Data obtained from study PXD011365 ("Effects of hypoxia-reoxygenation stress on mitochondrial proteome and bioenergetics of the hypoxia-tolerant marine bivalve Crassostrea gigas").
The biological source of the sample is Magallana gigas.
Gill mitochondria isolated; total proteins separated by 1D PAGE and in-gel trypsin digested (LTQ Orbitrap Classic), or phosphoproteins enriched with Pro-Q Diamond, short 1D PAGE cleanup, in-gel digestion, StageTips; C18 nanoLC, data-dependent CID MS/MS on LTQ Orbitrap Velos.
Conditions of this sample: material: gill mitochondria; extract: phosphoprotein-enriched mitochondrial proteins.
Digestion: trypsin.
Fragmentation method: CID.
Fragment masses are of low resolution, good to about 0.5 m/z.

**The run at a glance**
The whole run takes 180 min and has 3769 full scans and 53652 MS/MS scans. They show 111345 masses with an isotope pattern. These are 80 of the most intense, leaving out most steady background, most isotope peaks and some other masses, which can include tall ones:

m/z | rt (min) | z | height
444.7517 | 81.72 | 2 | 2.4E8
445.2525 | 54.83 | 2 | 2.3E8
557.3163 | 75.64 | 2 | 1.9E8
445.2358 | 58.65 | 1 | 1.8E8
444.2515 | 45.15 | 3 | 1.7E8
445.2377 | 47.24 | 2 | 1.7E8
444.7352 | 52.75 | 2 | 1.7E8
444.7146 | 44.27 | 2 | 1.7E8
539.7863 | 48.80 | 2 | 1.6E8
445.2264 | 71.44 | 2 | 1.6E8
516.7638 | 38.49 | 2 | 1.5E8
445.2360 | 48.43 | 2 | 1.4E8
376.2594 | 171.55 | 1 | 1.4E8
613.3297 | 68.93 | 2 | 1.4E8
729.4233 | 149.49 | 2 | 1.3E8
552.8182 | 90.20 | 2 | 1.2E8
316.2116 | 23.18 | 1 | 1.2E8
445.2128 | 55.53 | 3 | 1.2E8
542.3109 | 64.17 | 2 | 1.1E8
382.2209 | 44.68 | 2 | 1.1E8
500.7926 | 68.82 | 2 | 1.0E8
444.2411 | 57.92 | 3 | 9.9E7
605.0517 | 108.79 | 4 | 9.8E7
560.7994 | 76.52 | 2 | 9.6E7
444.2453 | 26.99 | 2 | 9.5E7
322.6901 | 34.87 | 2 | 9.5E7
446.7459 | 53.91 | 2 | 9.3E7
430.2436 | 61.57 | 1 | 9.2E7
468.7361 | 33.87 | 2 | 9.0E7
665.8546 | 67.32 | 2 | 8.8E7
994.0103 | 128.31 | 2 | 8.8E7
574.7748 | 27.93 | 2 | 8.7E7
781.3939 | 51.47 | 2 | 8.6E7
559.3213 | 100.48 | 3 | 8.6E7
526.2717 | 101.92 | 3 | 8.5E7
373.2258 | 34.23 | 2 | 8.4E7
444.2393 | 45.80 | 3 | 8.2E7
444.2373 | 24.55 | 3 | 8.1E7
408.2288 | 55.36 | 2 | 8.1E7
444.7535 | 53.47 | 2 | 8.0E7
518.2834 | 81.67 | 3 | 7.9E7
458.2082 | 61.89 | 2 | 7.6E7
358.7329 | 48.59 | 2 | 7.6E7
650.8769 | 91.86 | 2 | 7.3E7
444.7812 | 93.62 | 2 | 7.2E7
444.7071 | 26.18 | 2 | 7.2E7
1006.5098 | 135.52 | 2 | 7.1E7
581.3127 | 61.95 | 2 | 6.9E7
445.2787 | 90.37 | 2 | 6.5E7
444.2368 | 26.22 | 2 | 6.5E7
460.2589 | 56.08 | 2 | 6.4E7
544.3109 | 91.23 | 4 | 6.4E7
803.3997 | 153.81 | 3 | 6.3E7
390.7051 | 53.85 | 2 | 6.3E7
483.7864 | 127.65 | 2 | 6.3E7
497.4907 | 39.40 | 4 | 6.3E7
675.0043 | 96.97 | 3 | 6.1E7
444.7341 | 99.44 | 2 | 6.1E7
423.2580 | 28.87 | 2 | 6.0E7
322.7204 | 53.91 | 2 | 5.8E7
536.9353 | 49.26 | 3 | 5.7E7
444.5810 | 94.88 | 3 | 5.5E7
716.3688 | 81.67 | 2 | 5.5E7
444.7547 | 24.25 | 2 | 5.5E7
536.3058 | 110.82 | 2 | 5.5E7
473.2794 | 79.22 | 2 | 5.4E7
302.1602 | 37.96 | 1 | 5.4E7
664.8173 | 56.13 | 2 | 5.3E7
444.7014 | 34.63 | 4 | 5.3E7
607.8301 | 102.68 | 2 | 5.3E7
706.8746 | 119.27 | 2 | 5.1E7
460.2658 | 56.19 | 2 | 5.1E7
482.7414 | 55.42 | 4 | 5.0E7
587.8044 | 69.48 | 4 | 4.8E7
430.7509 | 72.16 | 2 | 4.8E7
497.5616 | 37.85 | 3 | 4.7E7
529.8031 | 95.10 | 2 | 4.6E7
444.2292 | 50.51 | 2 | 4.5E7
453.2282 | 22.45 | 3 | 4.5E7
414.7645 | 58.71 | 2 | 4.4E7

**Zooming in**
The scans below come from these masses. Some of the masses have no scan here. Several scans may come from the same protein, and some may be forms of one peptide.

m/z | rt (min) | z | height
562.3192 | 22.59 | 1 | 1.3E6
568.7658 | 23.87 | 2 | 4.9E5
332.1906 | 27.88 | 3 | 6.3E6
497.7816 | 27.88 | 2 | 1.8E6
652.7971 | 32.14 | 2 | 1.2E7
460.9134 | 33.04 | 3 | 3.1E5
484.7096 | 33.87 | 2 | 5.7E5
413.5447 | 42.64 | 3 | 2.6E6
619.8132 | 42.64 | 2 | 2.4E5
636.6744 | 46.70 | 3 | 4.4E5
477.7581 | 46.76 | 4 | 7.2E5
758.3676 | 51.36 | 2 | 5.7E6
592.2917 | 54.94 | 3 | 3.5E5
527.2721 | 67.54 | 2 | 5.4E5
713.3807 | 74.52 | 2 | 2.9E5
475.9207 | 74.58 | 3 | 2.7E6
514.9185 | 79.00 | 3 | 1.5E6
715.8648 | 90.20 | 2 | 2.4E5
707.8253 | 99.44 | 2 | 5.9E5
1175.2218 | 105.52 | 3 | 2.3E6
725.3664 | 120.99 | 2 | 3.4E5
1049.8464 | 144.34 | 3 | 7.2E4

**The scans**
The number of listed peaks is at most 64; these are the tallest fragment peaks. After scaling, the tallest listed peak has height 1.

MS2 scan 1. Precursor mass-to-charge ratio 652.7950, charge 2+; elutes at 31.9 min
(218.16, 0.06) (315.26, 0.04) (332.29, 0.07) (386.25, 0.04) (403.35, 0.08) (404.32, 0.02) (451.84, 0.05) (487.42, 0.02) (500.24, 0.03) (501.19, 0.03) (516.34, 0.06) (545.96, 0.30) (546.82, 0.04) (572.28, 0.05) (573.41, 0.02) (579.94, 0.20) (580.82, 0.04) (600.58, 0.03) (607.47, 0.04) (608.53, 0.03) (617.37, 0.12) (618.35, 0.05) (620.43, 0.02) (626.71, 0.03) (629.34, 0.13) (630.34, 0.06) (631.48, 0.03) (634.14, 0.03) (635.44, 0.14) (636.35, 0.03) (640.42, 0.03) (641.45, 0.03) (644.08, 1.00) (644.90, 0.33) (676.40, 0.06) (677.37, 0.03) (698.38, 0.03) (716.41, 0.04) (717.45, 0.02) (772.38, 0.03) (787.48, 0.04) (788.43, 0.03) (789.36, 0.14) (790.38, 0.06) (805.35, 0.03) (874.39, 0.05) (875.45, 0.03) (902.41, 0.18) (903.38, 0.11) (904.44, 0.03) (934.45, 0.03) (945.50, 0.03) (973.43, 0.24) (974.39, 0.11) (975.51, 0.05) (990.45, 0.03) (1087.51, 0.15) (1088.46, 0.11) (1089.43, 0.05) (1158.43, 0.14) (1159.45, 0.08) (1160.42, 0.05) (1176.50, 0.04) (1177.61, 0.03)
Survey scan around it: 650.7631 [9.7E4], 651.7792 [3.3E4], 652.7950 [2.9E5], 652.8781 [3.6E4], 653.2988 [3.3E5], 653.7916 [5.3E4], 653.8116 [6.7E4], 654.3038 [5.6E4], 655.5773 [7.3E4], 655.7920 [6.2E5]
Identified fragments: 644.08: parent-H2O++, 545.96: y_9++, 973.43: b_8, 579.94: b_10++, 902.41: b_7, 1087.51: b_9, 789.36: b_6, 1158.43: b_10, 629.34: b_5, 974.39: b_8 isotope, 1088.46: b_9 isotope, 903.38: b_7 isotope, 403.35: y_4, 1159.45: b_10 isotope, 332.29: y_3, 516.34: y_5, 676.40: y_6, 790.38: b_6 isotope, 630.34: b_5 isotope, 218.16: y_2, 874.39: a_7, 787.48: y_7-H2O, 386.25: y_4-NH3, 805.35: y_7, 772.38: b_6-NH3, 934.45: y_8, 945.50: a_8, 500.24: b_4, 677.37: y_6 isotope, 404.32: y_4 isotope
Peptide call: (ac)-GDREEC(cam)IANAK
Conf.: 90%
Protein: 14-3-3 protein gamma (CGI_10012556, K1PPQ1, Magallana gigas)

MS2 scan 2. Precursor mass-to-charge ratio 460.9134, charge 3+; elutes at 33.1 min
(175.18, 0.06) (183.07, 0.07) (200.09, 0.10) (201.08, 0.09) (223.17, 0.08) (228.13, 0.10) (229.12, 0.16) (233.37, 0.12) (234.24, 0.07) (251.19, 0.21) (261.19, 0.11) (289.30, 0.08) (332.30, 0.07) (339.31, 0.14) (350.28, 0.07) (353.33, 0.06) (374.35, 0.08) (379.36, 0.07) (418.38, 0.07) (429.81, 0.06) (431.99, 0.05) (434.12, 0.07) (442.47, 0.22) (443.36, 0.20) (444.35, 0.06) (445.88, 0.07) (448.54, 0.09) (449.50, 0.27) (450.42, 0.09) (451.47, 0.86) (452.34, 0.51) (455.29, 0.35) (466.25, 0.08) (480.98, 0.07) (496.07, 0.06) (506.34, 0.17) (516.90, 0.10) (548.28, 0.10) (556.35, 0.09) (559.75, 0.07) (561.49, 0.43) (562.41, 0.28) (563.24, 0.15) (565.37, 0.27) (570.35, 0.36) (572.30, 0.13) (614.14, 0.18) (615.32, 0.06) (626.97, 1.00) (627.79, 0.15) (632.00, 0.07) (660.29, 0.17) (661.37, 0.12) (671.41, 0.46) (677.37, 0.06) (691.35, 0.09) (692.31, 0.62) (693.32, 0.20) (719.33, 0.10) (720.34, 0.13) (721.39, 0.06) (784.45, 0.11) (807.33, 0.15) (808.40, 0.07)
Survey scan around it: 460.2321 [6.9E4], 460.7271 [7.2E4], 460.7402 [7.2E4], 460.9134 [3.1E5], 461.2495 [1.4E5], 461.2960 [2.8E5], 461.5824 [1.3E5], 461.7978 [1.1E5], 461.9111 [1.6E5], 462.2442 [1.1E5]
Identified fragments: 626.97: y_9++, 570.35: y_8++, 455.29: parent-H2O+++, 506.34: y_7++, 466.25: y_3, 175.18: y_1
Peptide call: KLQLC(pam)EEYKR
Conf.: 35%
Protein: 14-3-3 protein gamma (CGI_10012556, K1PPQ1, Magallana gigas), if the peptide is right

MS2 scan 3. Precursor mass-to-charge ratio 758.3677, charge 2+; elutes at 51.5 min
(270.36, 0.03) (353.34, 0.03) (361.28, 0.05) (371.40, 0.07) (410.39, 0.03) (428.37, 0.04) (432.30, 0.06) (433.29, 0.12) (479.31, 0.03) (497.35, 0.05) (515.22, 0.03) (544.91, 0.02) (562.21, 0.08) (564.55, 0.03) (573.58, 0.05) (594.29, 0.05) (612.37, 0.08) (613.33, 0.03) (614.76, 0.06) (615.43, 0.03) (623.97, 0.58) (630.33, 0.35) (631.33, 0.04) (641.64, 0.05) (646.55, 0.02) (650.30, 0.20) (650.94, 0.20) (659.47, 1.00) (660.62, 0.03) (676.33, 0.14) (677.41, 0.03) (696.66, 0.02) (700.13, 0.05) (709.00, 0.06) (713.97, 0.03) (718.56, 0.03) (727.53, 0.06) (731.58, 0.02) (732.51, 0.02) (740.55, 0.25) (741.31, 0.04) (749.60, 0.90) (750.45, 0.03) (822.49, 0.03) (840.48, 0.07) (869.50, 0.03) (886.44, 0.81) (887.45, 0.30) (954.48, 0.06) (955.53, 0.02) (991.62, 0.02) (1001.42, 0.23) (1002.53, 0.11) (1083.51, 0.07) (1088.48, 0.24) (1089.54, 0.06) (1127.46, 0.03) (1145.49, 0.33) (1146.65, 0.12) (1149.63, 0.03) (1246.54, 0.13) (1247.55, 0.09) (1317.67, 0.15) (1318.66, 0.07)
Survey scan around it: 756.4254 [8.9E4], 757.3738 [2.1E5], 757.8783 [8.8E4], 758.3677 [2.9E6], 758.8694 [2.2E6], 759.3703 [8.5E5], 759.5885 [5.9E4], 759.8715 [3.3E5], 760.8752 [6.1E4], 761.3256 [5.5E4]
Identified fragments: 659.47: y_12++, 749.60: parent-H2O++, 886.44: y_7, 623.97: y_11++, 630.33: b_7, 1145.49: y_10, 887.45: y_7 isotope, 1088.48: y_9, 1001.42: y_8, 650.30: y_12-H2O++, 1317.67: y_12, 676.33: y_5, 1246.54: y_11, 1146.65: y_10 isotope, 433.29: y_3, 1002.53: y_8 isotope, 1247.55: y_11 isotope, 562.21: y_4, 612.37: b_7-H2O, 840.48: b_9, 1318.66: y_12 isotope, 1083.51: b_11, 954.48: b_10, 1089.54: y_9 isotope, 709.00: y_13++, 497.35: b_6-H2O, 631.33: b_7 isotope, 428.37: b_5, 515.22: b_6, 613.33: b_7-H2O isotope, 410.39: b_5-H2O, 353.34: b_4-H2O, 869.50: y_7-NH3, 677.41: y_5 isotope, 822.49: b_9-H2O, 1127.46: y_10-H2O, 955.53: b_10 isotope, 544.91: y_9++
Peptide call: VVATGSDPLNEEER
Conf.: 99%
Protein: 14-3-3 protein gamma (CGI_10012556, K1PPQ1, Magallana gigas)

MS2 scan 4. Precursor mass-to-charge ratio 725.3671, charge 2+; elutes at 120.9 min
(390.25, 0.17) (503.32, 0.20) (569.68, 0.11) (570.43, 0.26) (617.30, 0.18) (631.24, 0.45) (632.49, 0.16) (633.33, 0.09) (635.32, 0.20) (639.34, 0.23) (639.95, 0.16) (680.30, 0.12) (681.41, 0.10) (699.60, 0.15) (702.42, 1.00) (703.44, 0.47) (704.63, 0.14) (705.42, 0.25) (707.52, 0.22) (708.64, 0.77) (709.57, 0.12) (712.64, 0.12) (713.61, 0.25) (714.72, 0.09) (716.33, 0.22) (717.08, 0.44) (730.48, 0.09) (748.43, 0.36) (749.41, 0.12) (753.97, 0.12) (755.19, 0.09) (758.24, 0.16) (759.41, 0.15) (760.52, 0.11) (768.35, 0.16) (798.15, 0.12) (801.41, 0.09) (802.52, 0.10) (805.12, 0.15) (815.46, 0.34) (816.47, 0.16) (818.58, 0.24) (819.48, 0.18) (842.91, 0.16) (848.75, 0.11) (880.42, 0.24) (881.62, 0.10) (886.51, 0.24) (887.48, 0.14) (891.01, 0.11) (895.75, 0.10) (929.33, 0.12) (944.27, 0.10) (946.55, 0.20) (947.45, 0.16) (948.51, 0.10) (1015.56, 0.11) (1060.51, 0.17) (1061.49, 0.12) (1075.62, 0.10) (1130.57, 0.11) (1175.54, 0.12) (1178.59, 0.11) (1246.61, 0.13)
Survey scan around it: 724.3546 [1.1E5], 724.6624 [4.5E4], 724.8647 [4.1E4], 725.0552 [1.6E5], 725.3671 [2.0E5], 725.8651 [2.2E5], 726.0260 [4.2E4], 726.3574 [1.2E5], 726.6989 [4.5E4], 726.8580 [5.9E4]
Identified fragments: 702.42: y_7, 703.44: y_7 isotope, 631.24: y_6, 748.43: b_7, 815.46: y_8, 886.51: y_9, 639.34: y_12++, 716.33: parent-H2O++, 635.32: b_6, 503.32: y_5, 617.30: b_6-H2O, 1060.51: b_10, 390.25: y_4, 816.47: y_8 isotope, 887.48: y_9 isotope, 1246.61: b_12, 1175.54: b_11, 1061.49: b_10 isotope, 749.41: b_7 isotope, 1130.57: y_11, 1015.56: y_10, 801.41: b_8-H2O
Peptide call: TAFDEAIAQLDAGK
Conf.: 99%
Protein: 14-3-3 protein gamma (CGI_10012556, K1PPQ1, Magallana gigas)

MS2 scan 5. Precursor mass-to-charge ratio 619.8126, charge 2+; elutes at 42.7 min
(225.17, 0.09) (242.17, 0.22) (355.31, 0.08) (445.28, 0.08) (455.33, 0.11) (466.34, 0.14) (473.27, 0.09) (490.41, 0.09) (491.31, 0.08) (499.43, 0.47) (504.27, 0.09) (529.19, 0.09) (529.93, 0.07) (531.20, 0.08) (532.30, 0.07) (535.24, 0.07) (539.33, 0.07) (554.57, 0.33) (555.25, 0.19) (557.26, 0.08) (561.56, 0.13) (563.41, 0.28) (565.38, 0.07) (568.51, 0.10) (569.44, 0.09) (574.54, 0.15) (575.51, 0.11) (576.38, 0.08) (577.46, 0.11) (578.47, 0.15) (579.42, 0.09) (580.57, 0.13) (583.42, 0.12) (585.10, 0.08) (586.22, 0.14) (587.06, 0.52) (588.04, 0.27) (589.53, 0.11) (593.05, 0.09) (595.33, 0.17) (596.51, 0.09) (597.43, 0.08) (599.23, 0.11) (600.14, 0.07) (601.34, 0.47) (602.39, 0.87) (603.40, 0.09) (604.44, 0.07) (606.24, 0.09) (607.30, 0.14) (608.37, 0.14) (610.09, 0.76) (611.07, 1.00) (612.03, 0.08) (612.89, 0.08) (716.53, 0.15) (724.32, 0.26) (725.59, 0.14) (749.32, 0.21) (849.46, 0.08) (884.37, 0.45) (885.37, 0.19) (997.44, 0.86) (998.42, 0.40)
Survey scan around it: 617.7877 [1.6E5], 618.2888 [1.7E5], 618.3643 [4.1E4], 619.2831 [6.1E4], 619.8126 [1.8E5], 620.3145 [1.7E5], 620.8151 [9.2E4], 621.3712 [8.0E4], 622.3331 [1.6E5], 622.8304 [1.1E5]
Identified fragments: 611.07: parent-H2O++, 997.44: y_7, 499.43: y_7++, 884.37: y_6, 998.42: y_7 isotope, 563.41: y_8++, 724.32: y_5, 242.17: b_2, 885.37: y_6 isotope, 595.33: y_4, 466.34: y_3, 225.17: b_2-NH3, 596.51: y_4 isotope, 355.31: b_3
Peptide call: LQLC(cam)EEYKR
Conf.: 99%
Protein: 14-3-3 protein gamma (CGI_10012556, K1PPQ1, Magallana gigas)

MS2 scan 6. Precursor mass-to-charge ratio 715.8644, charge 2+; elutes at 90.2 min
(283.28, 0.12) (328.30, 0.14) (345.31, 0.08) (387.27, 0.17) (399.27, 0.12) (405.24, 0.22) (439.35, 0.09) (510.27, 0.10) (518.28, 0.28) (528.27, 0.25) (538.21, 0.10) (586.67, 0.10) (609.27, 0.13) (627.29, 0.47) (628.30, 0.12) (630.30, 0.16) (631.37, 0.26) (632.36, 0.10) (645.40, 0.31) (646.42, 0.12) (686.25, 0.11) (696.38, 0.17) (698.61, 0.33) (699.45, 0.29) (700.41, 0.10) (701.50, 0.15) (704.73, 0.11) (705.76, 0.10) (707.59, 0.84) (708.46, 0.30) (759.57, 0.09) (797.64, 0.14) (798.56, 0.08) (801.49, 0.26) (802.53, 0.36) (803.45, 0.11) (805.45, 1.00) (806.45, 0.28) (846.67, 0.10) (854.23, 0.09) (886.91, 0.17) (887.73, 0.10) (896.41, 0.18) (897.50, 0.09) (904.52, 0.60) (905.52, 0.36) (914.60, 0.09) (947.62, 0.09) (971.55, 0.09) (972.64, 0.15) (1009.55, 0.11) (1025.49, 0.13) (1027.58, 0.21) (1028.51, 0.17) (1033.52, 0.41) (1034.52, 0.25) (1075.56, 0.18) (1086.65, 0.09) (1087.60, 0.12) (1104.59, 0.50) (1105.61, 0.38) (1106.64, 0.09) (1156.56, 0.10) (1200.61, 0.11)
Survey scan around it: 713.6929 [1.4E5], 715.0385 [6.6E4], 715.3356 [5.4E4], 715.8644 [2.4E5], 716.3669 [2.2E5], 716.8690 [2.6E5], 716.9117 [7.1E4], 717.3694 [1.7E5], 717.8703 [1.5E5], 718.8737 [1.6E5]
Identified fragments: 801.49: y_7, 630.30: b_7, 914.60: y_8, 1086.65: y_10 or b_11, 971.55: y_9, 345.31: y_3
Peptide call: ASDAN(deam)GITQNLLGR
Conf.: 60%
Protein: Adenylate cyclase type 9 (A0A8W8LAS6, Magallana gigas), if the peptide is right

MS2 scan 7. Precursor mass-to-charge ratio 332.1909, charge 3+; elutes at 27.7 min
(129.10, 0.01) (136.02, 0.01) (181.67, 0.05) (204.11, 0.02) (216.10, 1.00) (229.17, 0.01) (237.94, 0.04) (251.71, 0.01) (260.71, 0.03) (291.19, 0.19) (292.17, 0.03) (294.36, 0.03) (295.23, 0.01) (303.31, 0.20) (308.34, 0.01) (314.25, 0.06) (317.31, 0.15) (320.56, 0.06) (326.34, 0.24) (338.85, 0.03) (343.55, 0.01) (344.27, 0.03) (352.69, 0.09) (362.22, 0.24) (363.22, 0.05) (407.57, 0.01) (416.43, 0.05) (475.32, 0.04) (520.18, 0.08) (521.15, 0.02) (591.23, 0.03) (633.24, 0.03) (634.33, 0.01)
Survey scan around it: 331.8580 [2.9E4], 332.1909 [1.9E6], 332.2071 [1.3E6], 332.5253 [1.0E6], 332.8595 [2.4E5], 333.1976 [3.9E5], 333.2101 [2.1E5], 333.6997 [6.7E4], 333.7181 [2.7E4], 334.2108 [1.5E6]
Identified fragments: 362.22: y_4, 326.34: parent-H2O+++, 291.19: y_3, 317.31: b_5++, 352.69: b_6++ or y_7++, 520.18: b_4, 181.67: y_4++, 475.32: y_5, 292.17: b_2, 260.71: b_4++, 633.24: b_5, 521.15: b_4 isotope, 634.33: b_5 isotope
Peptide call: YKVEIASGK
Conf.: 99%
Protein: 14-3-3 protein gamma (CGI_10012556, K1PPQ1, Magallana gigas)

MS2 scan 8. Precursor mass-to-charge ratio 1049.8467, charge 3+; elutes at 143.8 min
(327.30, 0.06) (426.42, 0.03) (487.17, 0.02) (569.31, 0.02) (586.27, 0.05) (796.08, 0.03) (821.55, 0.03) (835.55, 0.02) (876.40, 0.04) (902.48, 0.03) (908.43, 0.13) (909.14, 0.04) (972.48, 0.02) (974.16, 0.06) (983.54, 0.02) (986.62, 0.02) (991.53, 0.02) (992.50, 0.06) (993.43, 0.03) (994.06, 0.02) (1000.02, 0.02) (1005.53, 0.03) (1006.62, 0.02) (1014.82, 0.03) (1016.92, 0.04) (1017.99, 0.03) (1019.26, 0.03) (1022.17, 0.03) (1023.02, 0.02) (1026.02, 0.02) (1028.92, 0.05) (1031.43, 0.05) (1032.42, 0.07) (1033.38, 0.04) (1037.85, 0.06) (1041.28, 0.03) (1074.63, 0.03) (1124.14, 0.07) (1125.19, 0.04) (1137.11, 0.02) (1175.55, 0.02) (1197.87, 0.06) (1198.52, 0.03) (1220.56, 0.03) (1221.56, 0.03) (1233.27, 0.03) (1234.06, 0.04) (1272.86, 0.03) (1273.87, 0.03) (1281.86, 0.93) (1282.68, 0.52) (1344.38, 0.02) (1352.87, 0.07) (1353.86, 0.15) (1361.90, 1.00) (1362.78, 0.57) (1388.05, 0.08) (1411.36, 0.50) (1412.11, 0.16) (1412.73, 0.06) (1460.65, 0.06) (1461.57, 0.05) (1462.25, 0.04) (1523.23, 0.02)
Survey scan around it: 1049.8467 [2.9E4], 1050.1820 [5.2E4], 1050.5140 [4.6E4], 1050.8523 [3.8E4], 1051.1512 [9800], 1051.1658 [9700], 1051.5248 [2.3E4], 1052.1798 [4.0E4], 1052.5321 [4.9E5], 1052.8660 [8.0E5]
Identified fragments: 1361.90: y_23++, 1281.86: y_22++, 1411.36: y_24++, 908.43: b_16++ or y_23+++, 1124.14: y_19++, 1197.87: y_20++, 1460.65: y_25++, 327.30: b_3, 586.27: b_5, 1016.92: y_17++, 909.14: y_15++, 876.40: y_7, 426.42: b_4, 1233.27: y_21++, 1198.52: b_11-H2O, 1220.56: y_10, 1074.63: y_18++, 796.08: y_13++, 983.54: b_9-NH3, 991.53: y_8, 569.31: b_5-NH3
Peptide call: LNVVC(cam)PAFVDTDLIKEINDDNC(cam)LDVQK
Conf.: 99%
Protein: 15-hydroxyprostaglandin dehydrogenase [NAD(+)] (CGI_10008555, K1QD88, Magallana gigas)

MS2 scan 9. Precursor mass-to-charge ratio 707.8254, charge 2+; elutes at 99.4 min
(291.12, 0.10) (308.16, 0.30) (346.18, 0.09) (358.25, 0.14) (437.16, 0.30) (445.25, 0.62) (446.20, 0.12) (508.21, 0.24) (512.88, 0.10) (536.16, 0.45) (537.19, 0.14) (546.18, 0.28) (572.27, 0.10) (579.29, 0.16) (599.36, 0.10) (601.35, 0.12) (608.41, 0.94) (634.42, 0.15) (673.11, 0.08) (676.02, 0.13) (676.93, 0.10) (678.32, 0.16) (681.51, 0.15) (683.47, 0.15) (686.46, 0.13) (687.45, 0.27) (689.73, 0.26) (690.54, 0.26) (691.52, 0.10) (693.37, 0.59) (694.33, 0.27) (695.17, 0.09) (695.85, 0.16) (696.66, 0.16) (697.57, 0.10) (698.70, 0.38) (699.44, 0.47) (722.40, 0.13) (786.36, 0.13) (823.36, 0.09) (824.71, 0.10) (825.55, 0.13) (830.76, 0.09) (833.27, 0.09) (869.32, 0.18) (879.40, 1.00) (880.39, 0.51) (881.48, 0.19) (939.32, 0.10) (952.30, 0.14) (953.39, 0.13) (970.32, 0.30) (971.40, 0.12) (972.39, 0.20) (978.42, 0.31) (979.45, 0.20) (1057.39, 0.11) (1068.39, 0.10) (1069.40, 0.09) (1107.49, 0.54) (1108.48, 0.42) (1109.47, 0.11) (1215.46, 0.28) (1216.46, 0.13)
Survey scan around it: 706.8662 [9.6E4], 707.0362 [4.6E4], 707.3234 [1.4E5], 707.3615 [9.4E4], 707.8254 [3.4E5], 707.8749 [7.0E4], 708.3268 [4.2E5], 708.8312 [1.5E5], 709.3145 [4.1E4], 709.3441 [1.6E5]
Identified fragments: 879.40: y_7, 445.25: y_4, 693.37: y_6, 1107.49: y_9, 880.39: y_7 isotope, 536.16: b_4, 1108.48: y_9 isotope, 698.70: parent-H2O++, 978.42: y_8, 970.32: b_7, 308.16: b_2, 437.16: b_3, 546.18: y_5, 694.33: y_6 isotope, 508.21: a_4, 979.45: y_8 isotope, 869.32: b_6, 634.42: y_10++, 952.30: b_7-H2O, 358.25: y_3, 537.19: b_4 isotope, 722.40: b_5, 446.20: y_4 isotope, 971.40: b_7 isotope, 1057.39: b_8
Peptide call: FC(cam)EVWFTSPNK
Conf.: 99%
Protein: Malectin domain-containing protein (A0A8W8KCS5, Magallana gigas)

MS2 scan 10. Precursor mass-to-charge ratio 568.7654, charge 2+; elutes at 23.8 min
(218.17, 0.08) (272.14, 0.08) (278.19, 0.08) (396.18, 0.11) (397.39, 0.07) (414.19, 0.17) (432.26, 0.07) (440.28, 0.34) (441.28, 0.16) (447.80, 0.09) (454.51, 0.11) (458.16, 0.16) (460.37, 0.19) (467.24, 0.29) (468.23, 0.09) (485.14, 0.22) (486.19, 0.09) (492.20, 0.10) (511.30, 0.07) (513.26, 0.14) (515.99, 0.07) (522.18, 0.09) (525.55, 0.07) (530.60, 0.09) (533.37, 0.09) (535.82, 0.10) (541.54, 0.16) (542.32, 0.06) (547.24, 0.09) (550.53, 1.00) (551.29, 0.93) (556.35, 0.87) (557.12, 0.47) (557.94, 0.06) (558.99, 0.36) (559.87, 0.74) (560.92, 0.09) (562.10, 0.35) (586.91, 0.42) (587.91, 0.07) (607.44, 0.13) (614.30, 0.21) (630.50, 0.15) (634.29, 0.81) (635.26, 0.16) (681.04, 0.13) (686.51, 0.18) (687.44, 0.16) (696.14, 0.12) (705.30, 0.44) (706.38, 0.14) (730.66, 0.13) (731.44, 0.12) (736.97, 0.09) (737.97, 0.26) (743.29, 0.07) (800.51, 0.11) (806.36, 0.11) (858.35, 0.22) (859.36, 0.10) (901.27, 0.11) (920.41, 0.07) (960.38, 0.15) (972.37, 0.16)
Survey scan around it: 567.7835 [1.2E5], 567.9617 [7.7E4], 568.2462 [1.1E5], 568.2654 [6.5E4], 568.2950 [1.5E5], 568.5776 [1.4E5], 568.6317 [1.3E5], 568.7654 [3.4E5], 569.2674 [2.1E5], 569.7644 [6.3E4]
Identified fragments: 634.29: y_5, 559.87: parent-H2O++, 705.30: y_6, 485.14: b_5-H2O, 460.37: y_4, 414.19: b_4-H2O, 635.26: y_5 isotope, 972.37: b_9-H2O, 706.38: y_6 isotope, 806.36: y_7 or b_7, 901.27: b_8-H2O, 218.17: y_2, 432.26: b_4, 920.41: y_8
Peptide call: ESNTAC(pam)ELAK
Conf.: 70%
Protein: 14-3-3 protein gamma (CGI_10012556, K1PPQ1, Magallana gigas), if the peptide is right

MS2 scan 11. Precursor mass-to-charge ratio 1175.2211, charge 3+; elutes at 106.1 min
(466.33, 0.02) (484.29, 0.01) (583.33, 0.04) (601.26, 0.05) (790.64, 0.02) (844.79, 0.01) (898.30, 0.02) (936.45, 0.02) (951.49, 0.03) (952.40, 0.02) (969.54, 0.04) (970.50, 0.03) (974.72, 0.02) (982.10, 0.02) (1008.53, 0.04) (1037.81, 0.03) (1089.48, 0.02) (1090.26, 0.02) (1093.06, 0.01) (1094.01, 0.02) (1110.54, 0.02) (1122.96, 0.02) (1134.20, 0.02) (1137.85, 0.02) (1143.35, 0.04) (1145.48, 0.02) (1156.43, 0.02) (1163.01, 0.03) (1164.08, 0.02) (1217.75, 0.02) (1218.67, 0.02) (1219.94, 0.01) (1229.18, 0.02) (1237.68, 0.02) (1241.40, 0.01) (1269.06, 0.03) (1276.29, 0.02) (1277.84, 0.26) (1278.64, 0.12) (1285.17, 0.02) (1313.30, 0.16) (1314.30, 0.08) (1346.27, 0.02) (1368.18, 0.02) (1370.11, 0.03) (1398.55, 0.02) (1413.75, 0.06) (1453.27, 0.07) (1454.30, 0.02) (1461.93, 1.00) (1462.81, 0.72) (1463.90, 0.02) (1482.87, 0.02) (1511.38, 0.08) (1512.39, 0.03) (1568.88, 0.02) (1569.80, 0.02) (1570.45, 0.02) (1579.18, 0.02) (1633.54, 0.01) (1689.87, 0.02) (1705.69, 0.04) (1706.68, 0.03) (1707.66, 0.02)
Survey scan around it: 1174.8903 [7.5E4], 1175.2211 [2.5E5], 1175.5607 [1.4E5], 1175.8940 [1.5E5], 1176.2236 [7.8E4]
Identified fragments: 1461.93: y_26++, 1277.84: y_22++, 1313.30: y_23++, 1511.38: y_27++, 601.26: b_6, 1705.69: y_14, 583.33: b_6-H2O, 969.54: b_10, 1706.68: y_14 isotope, 970.50: b_10 isotope, 951.49: b_10-H2O, 1089.48: y_29+++, 1568.88: y_28++, 898.30: b_9, 982.10: y_16++, 952.40: b_10-H2O isotope
Peptide call: GTVEDVPSLAPLPGVQKEPEEEEEEDELNESK selected as M+1
Conf.: 80%
Protein: Malectin domain-containing protein (A0A8W8KCS5, Magallana gigas), if the peptide is right

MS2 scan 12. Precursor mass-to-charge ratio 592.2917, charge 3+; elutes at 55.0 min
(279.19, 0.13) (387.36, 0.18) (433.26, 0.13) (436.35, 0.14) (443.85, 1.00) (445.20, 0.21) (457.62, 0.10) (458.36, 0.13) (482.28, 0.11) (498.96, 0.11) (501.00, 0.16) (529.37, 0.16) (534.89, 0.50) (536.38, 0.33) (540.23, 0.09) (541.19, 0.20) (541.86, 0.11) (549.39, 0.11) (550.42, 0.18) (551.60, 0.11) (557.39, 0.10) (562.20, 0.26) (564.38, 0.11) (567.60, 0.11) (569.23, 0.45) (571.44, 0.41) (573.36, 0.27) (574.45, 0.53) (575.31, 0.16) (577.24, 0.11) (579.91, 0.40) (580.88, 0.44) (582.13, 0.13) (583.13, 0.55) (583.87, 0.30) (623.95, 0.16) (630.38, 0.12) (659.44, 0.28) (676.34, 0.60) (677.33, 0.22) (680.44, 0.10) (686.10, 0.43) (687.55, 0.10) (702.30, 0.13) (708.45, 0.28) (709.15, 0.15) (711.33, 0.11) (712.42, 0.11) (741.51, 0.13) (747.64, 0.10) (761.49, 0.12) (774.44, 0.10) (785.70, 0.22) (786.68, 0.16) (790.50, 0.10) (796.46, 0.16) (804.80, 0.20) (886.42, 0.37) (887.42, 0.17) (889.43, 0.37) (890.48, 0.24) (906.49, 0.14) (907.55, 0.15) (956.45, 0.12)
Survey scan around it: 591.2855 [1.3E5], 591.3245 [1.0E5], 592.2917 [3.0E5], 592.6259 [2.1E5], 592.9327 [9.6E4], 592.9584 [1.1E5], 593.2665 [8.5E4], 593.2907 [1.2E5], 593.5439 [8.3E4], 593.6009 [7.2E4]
Relative to scan 3, this peptide measures about 259.13 Da heavier. The peaks in common include that scan's y_3, y_4, y_5, y_7, y_11++ and y_13++. Shifted by that mass: scan 3's b_6 to 774.44 (b_8 here), b_7 to 889.43 (b_9 here).
Identified fragments: 443.85: y_7++, 676.34: y_5, 889.43: b_9, 886.42: y_7, 573.36: y_10++, 562.20: y_4, 890.48: b_9 isotope, 677.33: y_5 isotope, 445.20: b_9++, 550.42: b_11++, 887.42: y_7 isotope, 529.37: b_5, 623.95: y_11++, 709.15: y_13++, 458.36: b_4, 433.26: y_3, 630.38: b_6, 774.44: b_8
Peptide call: MKVVATGSDPLNEEER
Conf.: 99%
Protein: 14-3-3 protein gamma (CGI_10012556, K1PPQ1, Magallana gigas)

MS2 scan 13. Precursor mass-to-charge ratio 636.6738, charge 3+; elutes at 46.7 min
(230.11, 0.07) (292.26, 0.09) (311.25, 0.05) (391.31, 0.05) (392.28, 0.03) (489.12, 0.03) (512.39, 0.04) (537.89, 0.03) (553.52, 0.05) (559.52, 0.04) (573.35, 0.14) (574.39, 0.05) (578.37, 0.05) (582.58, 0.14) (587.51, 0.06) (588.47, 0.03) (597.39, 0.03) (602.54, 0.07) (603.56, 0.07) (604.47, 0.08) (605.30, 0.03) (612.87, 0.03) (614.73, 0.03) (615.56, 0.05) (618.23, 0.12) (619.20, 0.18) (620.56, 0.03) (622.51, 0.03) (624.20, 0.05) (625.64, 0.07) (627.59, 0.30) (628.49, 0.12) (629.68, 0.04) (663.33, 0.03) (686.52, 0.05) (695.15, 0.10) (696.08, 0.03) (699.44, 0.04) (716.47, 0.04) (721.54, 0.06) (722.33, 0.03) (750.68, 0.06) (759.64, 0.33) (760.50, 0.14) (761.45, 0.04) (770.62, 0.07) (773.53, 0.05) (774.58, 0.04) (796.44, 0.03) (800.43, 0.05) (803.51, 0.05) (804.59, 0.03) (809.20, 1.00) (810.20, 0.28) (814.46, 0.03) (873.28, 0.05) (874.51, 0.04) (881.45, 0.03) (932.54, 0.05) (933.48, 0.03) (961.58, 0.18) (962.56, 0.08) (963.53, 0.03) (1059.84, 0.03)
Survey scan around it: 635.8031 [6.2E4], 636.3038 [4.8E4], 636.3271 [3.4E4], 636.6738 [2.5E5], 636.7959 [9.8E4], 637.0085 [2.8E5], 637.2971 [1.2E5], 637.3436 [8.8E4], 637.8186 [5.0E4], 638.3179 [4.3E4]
Identified fragments: 809.20: y_16++, 759.64: y_15++, 695.15: y_14++, 292.26: b_2, 587.51: y_6, 803.51: y_8, 932.54: y_9, 773.53: b_7-H2O, 391.31: b_3, 553.52: b_10++, 559.52: y_11++, 716.47: y_7, 933.48: y_9 isotope, 804.59: y_8 isotope
Peptide call: YKVEIASGKESEANLAAK
Conf.: 99%
Protein: 14-3-3 protein gamma (CGI_10012556, K1PPQ1, Magallana gigas)

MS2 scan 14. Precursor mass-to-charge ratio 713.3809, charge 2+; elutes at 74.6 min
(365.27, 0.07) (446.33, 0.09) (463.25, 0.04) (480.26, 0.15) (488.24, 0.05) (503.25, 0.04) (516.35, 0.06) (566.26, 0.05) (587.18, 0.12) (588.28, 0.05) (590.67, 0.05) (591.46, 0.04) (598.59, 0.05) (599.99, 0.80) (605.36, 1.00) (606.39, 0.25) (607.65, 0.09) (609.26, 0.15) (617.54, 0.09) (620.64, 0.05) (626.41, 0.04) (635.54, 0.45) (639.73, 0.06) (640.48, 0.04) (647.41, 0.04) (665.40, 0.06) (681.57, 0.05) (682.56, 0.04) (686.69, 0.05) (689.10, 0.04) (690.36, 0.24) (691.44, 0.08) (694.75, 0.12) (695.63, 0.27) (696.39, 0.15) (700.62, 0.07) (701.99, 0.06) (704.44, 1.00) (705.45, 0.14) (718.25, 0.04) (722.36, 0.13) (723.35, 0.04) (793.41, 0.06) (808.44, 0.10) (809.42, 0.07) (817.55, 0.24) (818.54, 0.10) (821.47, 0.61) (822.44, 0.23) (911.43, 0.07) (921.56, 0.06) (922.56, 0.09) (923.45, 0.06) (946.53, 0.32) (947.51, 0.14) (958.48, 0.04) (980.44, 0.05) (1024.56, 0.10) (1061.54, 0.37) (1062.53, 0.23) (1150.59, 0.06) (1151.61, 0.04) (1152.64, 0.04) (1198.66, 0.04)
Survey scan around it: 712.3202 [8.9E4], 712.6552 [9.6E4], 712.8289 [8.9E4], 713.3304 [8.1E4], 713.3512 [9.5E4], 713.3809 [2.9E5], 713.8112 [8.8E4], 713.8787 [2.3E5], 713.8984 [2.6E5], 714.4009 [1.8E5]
Identified fragments: 605.36: y_5, 599.99: y_10++, 821.47: b_8, 635.54: y_11++, 1061.54: y_9, 946.53: y_8, 606.39: y_5 isotope, 817.55: y_7, 822.44: b_8 isotope, 1062.53: y_9 isotope, 480.26: b_5, 609.26: b_6, 947.51: y_8 isotope, 722.36: b_7, 818.54: y_7 isotope, 365.27: b_4, 793.41: a_8, 723.35: b_7 isotope, 463.25: b_5-NH3, 1198.66: y_10
Peptide call: GVAHDEIVPFSVR
Conf.: 99%
Protein: Malectin domain-containing protein (A0A8W8KCS5, Magallana gigas)

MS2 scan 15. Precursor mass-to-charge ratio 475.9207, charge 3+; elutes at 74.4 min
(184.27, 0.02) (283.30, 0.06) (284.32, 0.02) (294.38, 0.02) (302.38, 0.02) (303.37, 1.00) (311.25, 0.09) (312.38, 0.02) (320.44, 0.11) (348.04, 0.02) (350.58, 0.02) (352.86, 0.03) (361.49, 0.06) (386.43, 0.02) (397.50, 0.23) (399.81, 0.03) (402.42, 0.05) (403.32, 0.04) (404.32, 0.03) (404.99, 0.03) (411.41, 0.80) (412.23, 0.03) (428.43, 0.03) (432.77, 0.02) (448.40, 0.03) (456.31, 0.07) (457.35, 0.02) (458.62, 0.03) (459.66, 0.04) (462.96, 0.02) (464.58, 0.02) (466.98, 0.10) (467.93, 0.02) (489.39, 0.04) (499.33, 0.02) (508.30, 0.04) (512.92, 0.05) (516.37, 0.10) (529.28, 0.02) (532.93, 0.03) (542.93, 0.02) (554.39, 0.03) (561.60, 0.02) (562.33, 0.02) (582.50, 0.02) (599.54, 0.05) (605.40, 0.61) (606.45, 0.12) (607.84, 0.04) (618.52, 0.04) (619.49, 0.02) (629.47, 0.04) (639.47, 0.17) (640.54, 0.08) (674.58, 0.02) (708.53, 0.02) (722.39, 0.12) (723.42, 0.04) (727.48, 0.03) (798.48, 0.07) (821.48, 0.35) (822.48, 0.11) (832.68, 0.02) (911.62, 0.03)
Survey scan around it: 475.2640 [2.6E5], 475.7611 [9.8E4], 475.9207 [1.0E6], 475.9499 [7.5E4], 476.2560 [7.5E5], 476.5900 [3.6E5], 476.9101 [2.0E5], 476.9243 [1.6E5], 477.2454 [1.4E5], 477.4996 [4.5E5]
Same neutral mass as scan 14, in a different charge state and at about the same time. Shared peaks include scan 14's b_7, b_8 and y_5.
Identified fragments: 303.37: y_5++, 411.41: b_8++, 605.40: y_5, 821.48: b_8, 606.45: y_5 isotope, 722.39: b_7, 822.48: b_8 isotope, 723.42: b_7 isotope, 508.30: y_4
Peptide call: GVAHDEIVPFSVR
Conf.: 90%
Protein: Malectin domain-containing protein (A0A8W8KCS5, Magallana gigas)

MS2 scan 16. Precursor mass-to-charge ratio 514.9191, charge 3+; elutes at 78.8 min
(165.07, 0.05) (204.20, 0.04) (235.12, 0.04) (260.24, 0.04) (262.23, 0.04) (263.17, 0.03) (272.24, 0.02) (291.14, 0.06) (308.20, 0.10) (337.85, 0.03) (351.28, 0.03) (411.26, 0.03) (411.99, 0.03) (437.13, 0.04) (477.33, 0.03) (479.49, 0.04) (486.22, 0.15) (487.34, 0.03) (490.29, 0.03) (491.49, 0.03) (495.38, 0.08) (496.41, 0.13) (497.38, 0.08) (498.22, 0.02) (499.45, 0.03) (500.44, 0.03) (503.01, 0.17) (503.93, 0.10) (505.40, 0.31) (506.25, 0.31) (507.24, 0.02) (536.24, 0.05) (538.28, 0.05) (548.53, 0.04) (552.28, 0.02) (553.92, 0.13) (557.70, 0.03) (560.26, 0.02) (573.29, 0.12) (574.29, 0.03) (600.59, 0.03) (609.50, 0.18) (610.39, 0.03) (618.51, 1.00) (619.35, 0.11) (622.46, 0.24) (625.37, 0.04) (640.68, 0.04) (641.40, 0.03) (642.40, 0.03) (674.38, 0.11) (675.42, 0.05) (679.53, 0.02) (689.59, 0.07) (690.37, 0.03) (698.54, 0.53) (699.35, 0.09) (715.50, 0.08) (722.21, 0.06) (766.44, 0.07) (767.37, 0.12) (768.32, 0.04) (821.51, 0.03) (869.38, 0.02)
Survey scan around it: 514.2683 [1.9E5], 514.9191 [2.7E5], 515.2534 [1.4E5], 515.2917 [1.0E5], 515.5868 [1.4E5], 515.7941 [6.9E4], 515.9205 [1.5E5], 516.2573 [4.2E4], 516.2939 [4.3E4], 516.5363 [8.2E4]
Relative to scan 9, the neutral mass is about 128.10 Da heavier. The peaks in common include that scan's b_2, b_3, b_4, b_5 and b_6. Shifted by that mass, divided by the ion's charge: scan 9's y_3 to 486.22 (y_4 here), y_4 to 573.29 (y_5 here), y_5 to 674.38 (y_6 here), y_6 to 821.51 (y_7 here), y_10++ to 698.54 (y_11++ here).
Identified fragments: 618.51: y_10++, 698.54: y_11++, 609.50: y_10-H2O++, 486.22: y_4, 553.92: y_9++, 573.29: y_5, 674.38: y_6, 308.20: b_2, 722.21: b_5, 536.24: b_4, 675.42: y_6 isotope, 437.13: b_3, 821.51: y_7, 487.34: y_4 isotope, 337.85: y_6++, 574.29: y_5 isotope, 411.26: y_7++, 869.38: b_6
Peptide call: FC(cam)EVWFTSPNKK
Conf.: 99%
Protein: Malectin domain-containing protein (A0A8W8KCS5, Magallana gigas)

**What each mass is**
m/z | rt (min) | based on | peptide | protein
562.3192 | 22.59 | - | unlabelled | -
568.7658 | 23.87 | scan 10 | ESNTAC(pam)ELAK (uncertain) | 14-3-3 protein gamma (K1PPQ1), if the peptide is right
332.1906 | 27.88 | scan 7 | YKVEIASGK | 14-3-3 protein gamma (K1PPQ1)
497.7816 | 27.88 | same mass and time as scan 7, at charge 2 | YKVEIASGK | 14-3-3 protein gamma (K1PPQ1)
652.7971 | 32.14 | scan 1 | (ac)-GDREEC(cam)IANAK | 14-3-3 protein gamma (K1PPQ1)
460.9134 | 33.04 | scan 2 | KLQLC(pam)EEYKR (only a guess) | 14-3-3 protein gamma (K1PPQ1), if the peptide is right
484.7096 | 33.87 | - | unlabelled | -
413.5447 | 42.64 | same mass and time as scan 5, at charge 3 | LQLC(cam)EEYKR | 14-3-3 protein gamma (K1PPQ1)
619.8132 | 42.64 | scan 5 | LQLC(cam)EEYKR | 14-3-3 protein gamma (K1PPQ1)
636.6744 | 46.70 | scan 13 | YKVEIASGKESEANLAAK | 14-3-3 protein gamma (K1PPQ1)
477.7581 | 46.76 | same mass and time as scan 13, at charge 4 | YKVEIASGKESEANLAAK | 14-3-3 protein gamma (K1PPQ1)
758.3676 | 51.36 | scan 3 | VVATGSDPLNEEER | 14-3-3 protein gamma (K1PPQ1)
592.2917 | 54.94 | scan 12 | MKVVATGSDPLNEEER | 14-3-3 protein gamma (K1PPQ1)
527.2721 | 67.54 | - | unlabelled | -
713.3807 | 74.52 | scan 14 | GVAHDEIVPFSVR | Malectin domain-containing protein (A0A8W8KCS5)
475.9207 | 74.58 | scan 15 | GVAHDEIVPFSVR | Malectin domain-containing protein (A0A8W8KCS5)
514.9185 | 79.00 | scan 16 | FC(cam)EVWFTSPNKK | Malectin domain-containing protein (A0A8W8KCS5)
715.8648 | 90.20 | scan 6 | ASDAN(deam)GITQNLLGR (uncertain) | Adenylate cyclase type 9 (A0A8W8LAS6), if the peptide is right
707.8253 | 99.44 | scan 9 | FC(cam)EVWFTSPNK | Malectin domain-containing protein (A0A8W8KCS5)
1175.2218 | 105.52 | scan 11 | GTVEDVPSLAPLPGVQKEPEEEEEEDELNESK selected as M+1 (uncertain) | Malectin domain-containing protein (A0A8W8KCS5), if the peptide is right
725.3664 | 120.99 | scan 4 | TAFDEAIAQLDAGK | 14-3-3 protein gamma (K1PPQ1)
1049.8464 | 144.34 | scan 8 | LNVVC(cam)PAFVDTDLIKEINDDNC(cam)LDVQK | 15-hydroxyprostaglandin dehydrogenase [NAD(+)] (K1QD88)

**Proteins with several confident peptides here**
- Scans 1, 3, 4, 5, 7, 12 and 13: 7 peptides of 14-3-3 protein gamma (CGI_10012556, K1PPQ1, Magallana gigas). These scans cover residues 2-12, 27-42, 80-88, 133-150 and 200-213 of its 251 residues. Scans 2 and 10 may belong here too.
- Scans 9, 14, 15 and 16: 3 peptides of Malectin domain-containing protein (A0A8W8KCS5, Magallana gigas). These scans cover residues 120-131 and 156-168 of its 283 residues. Scan 11 may belong here too.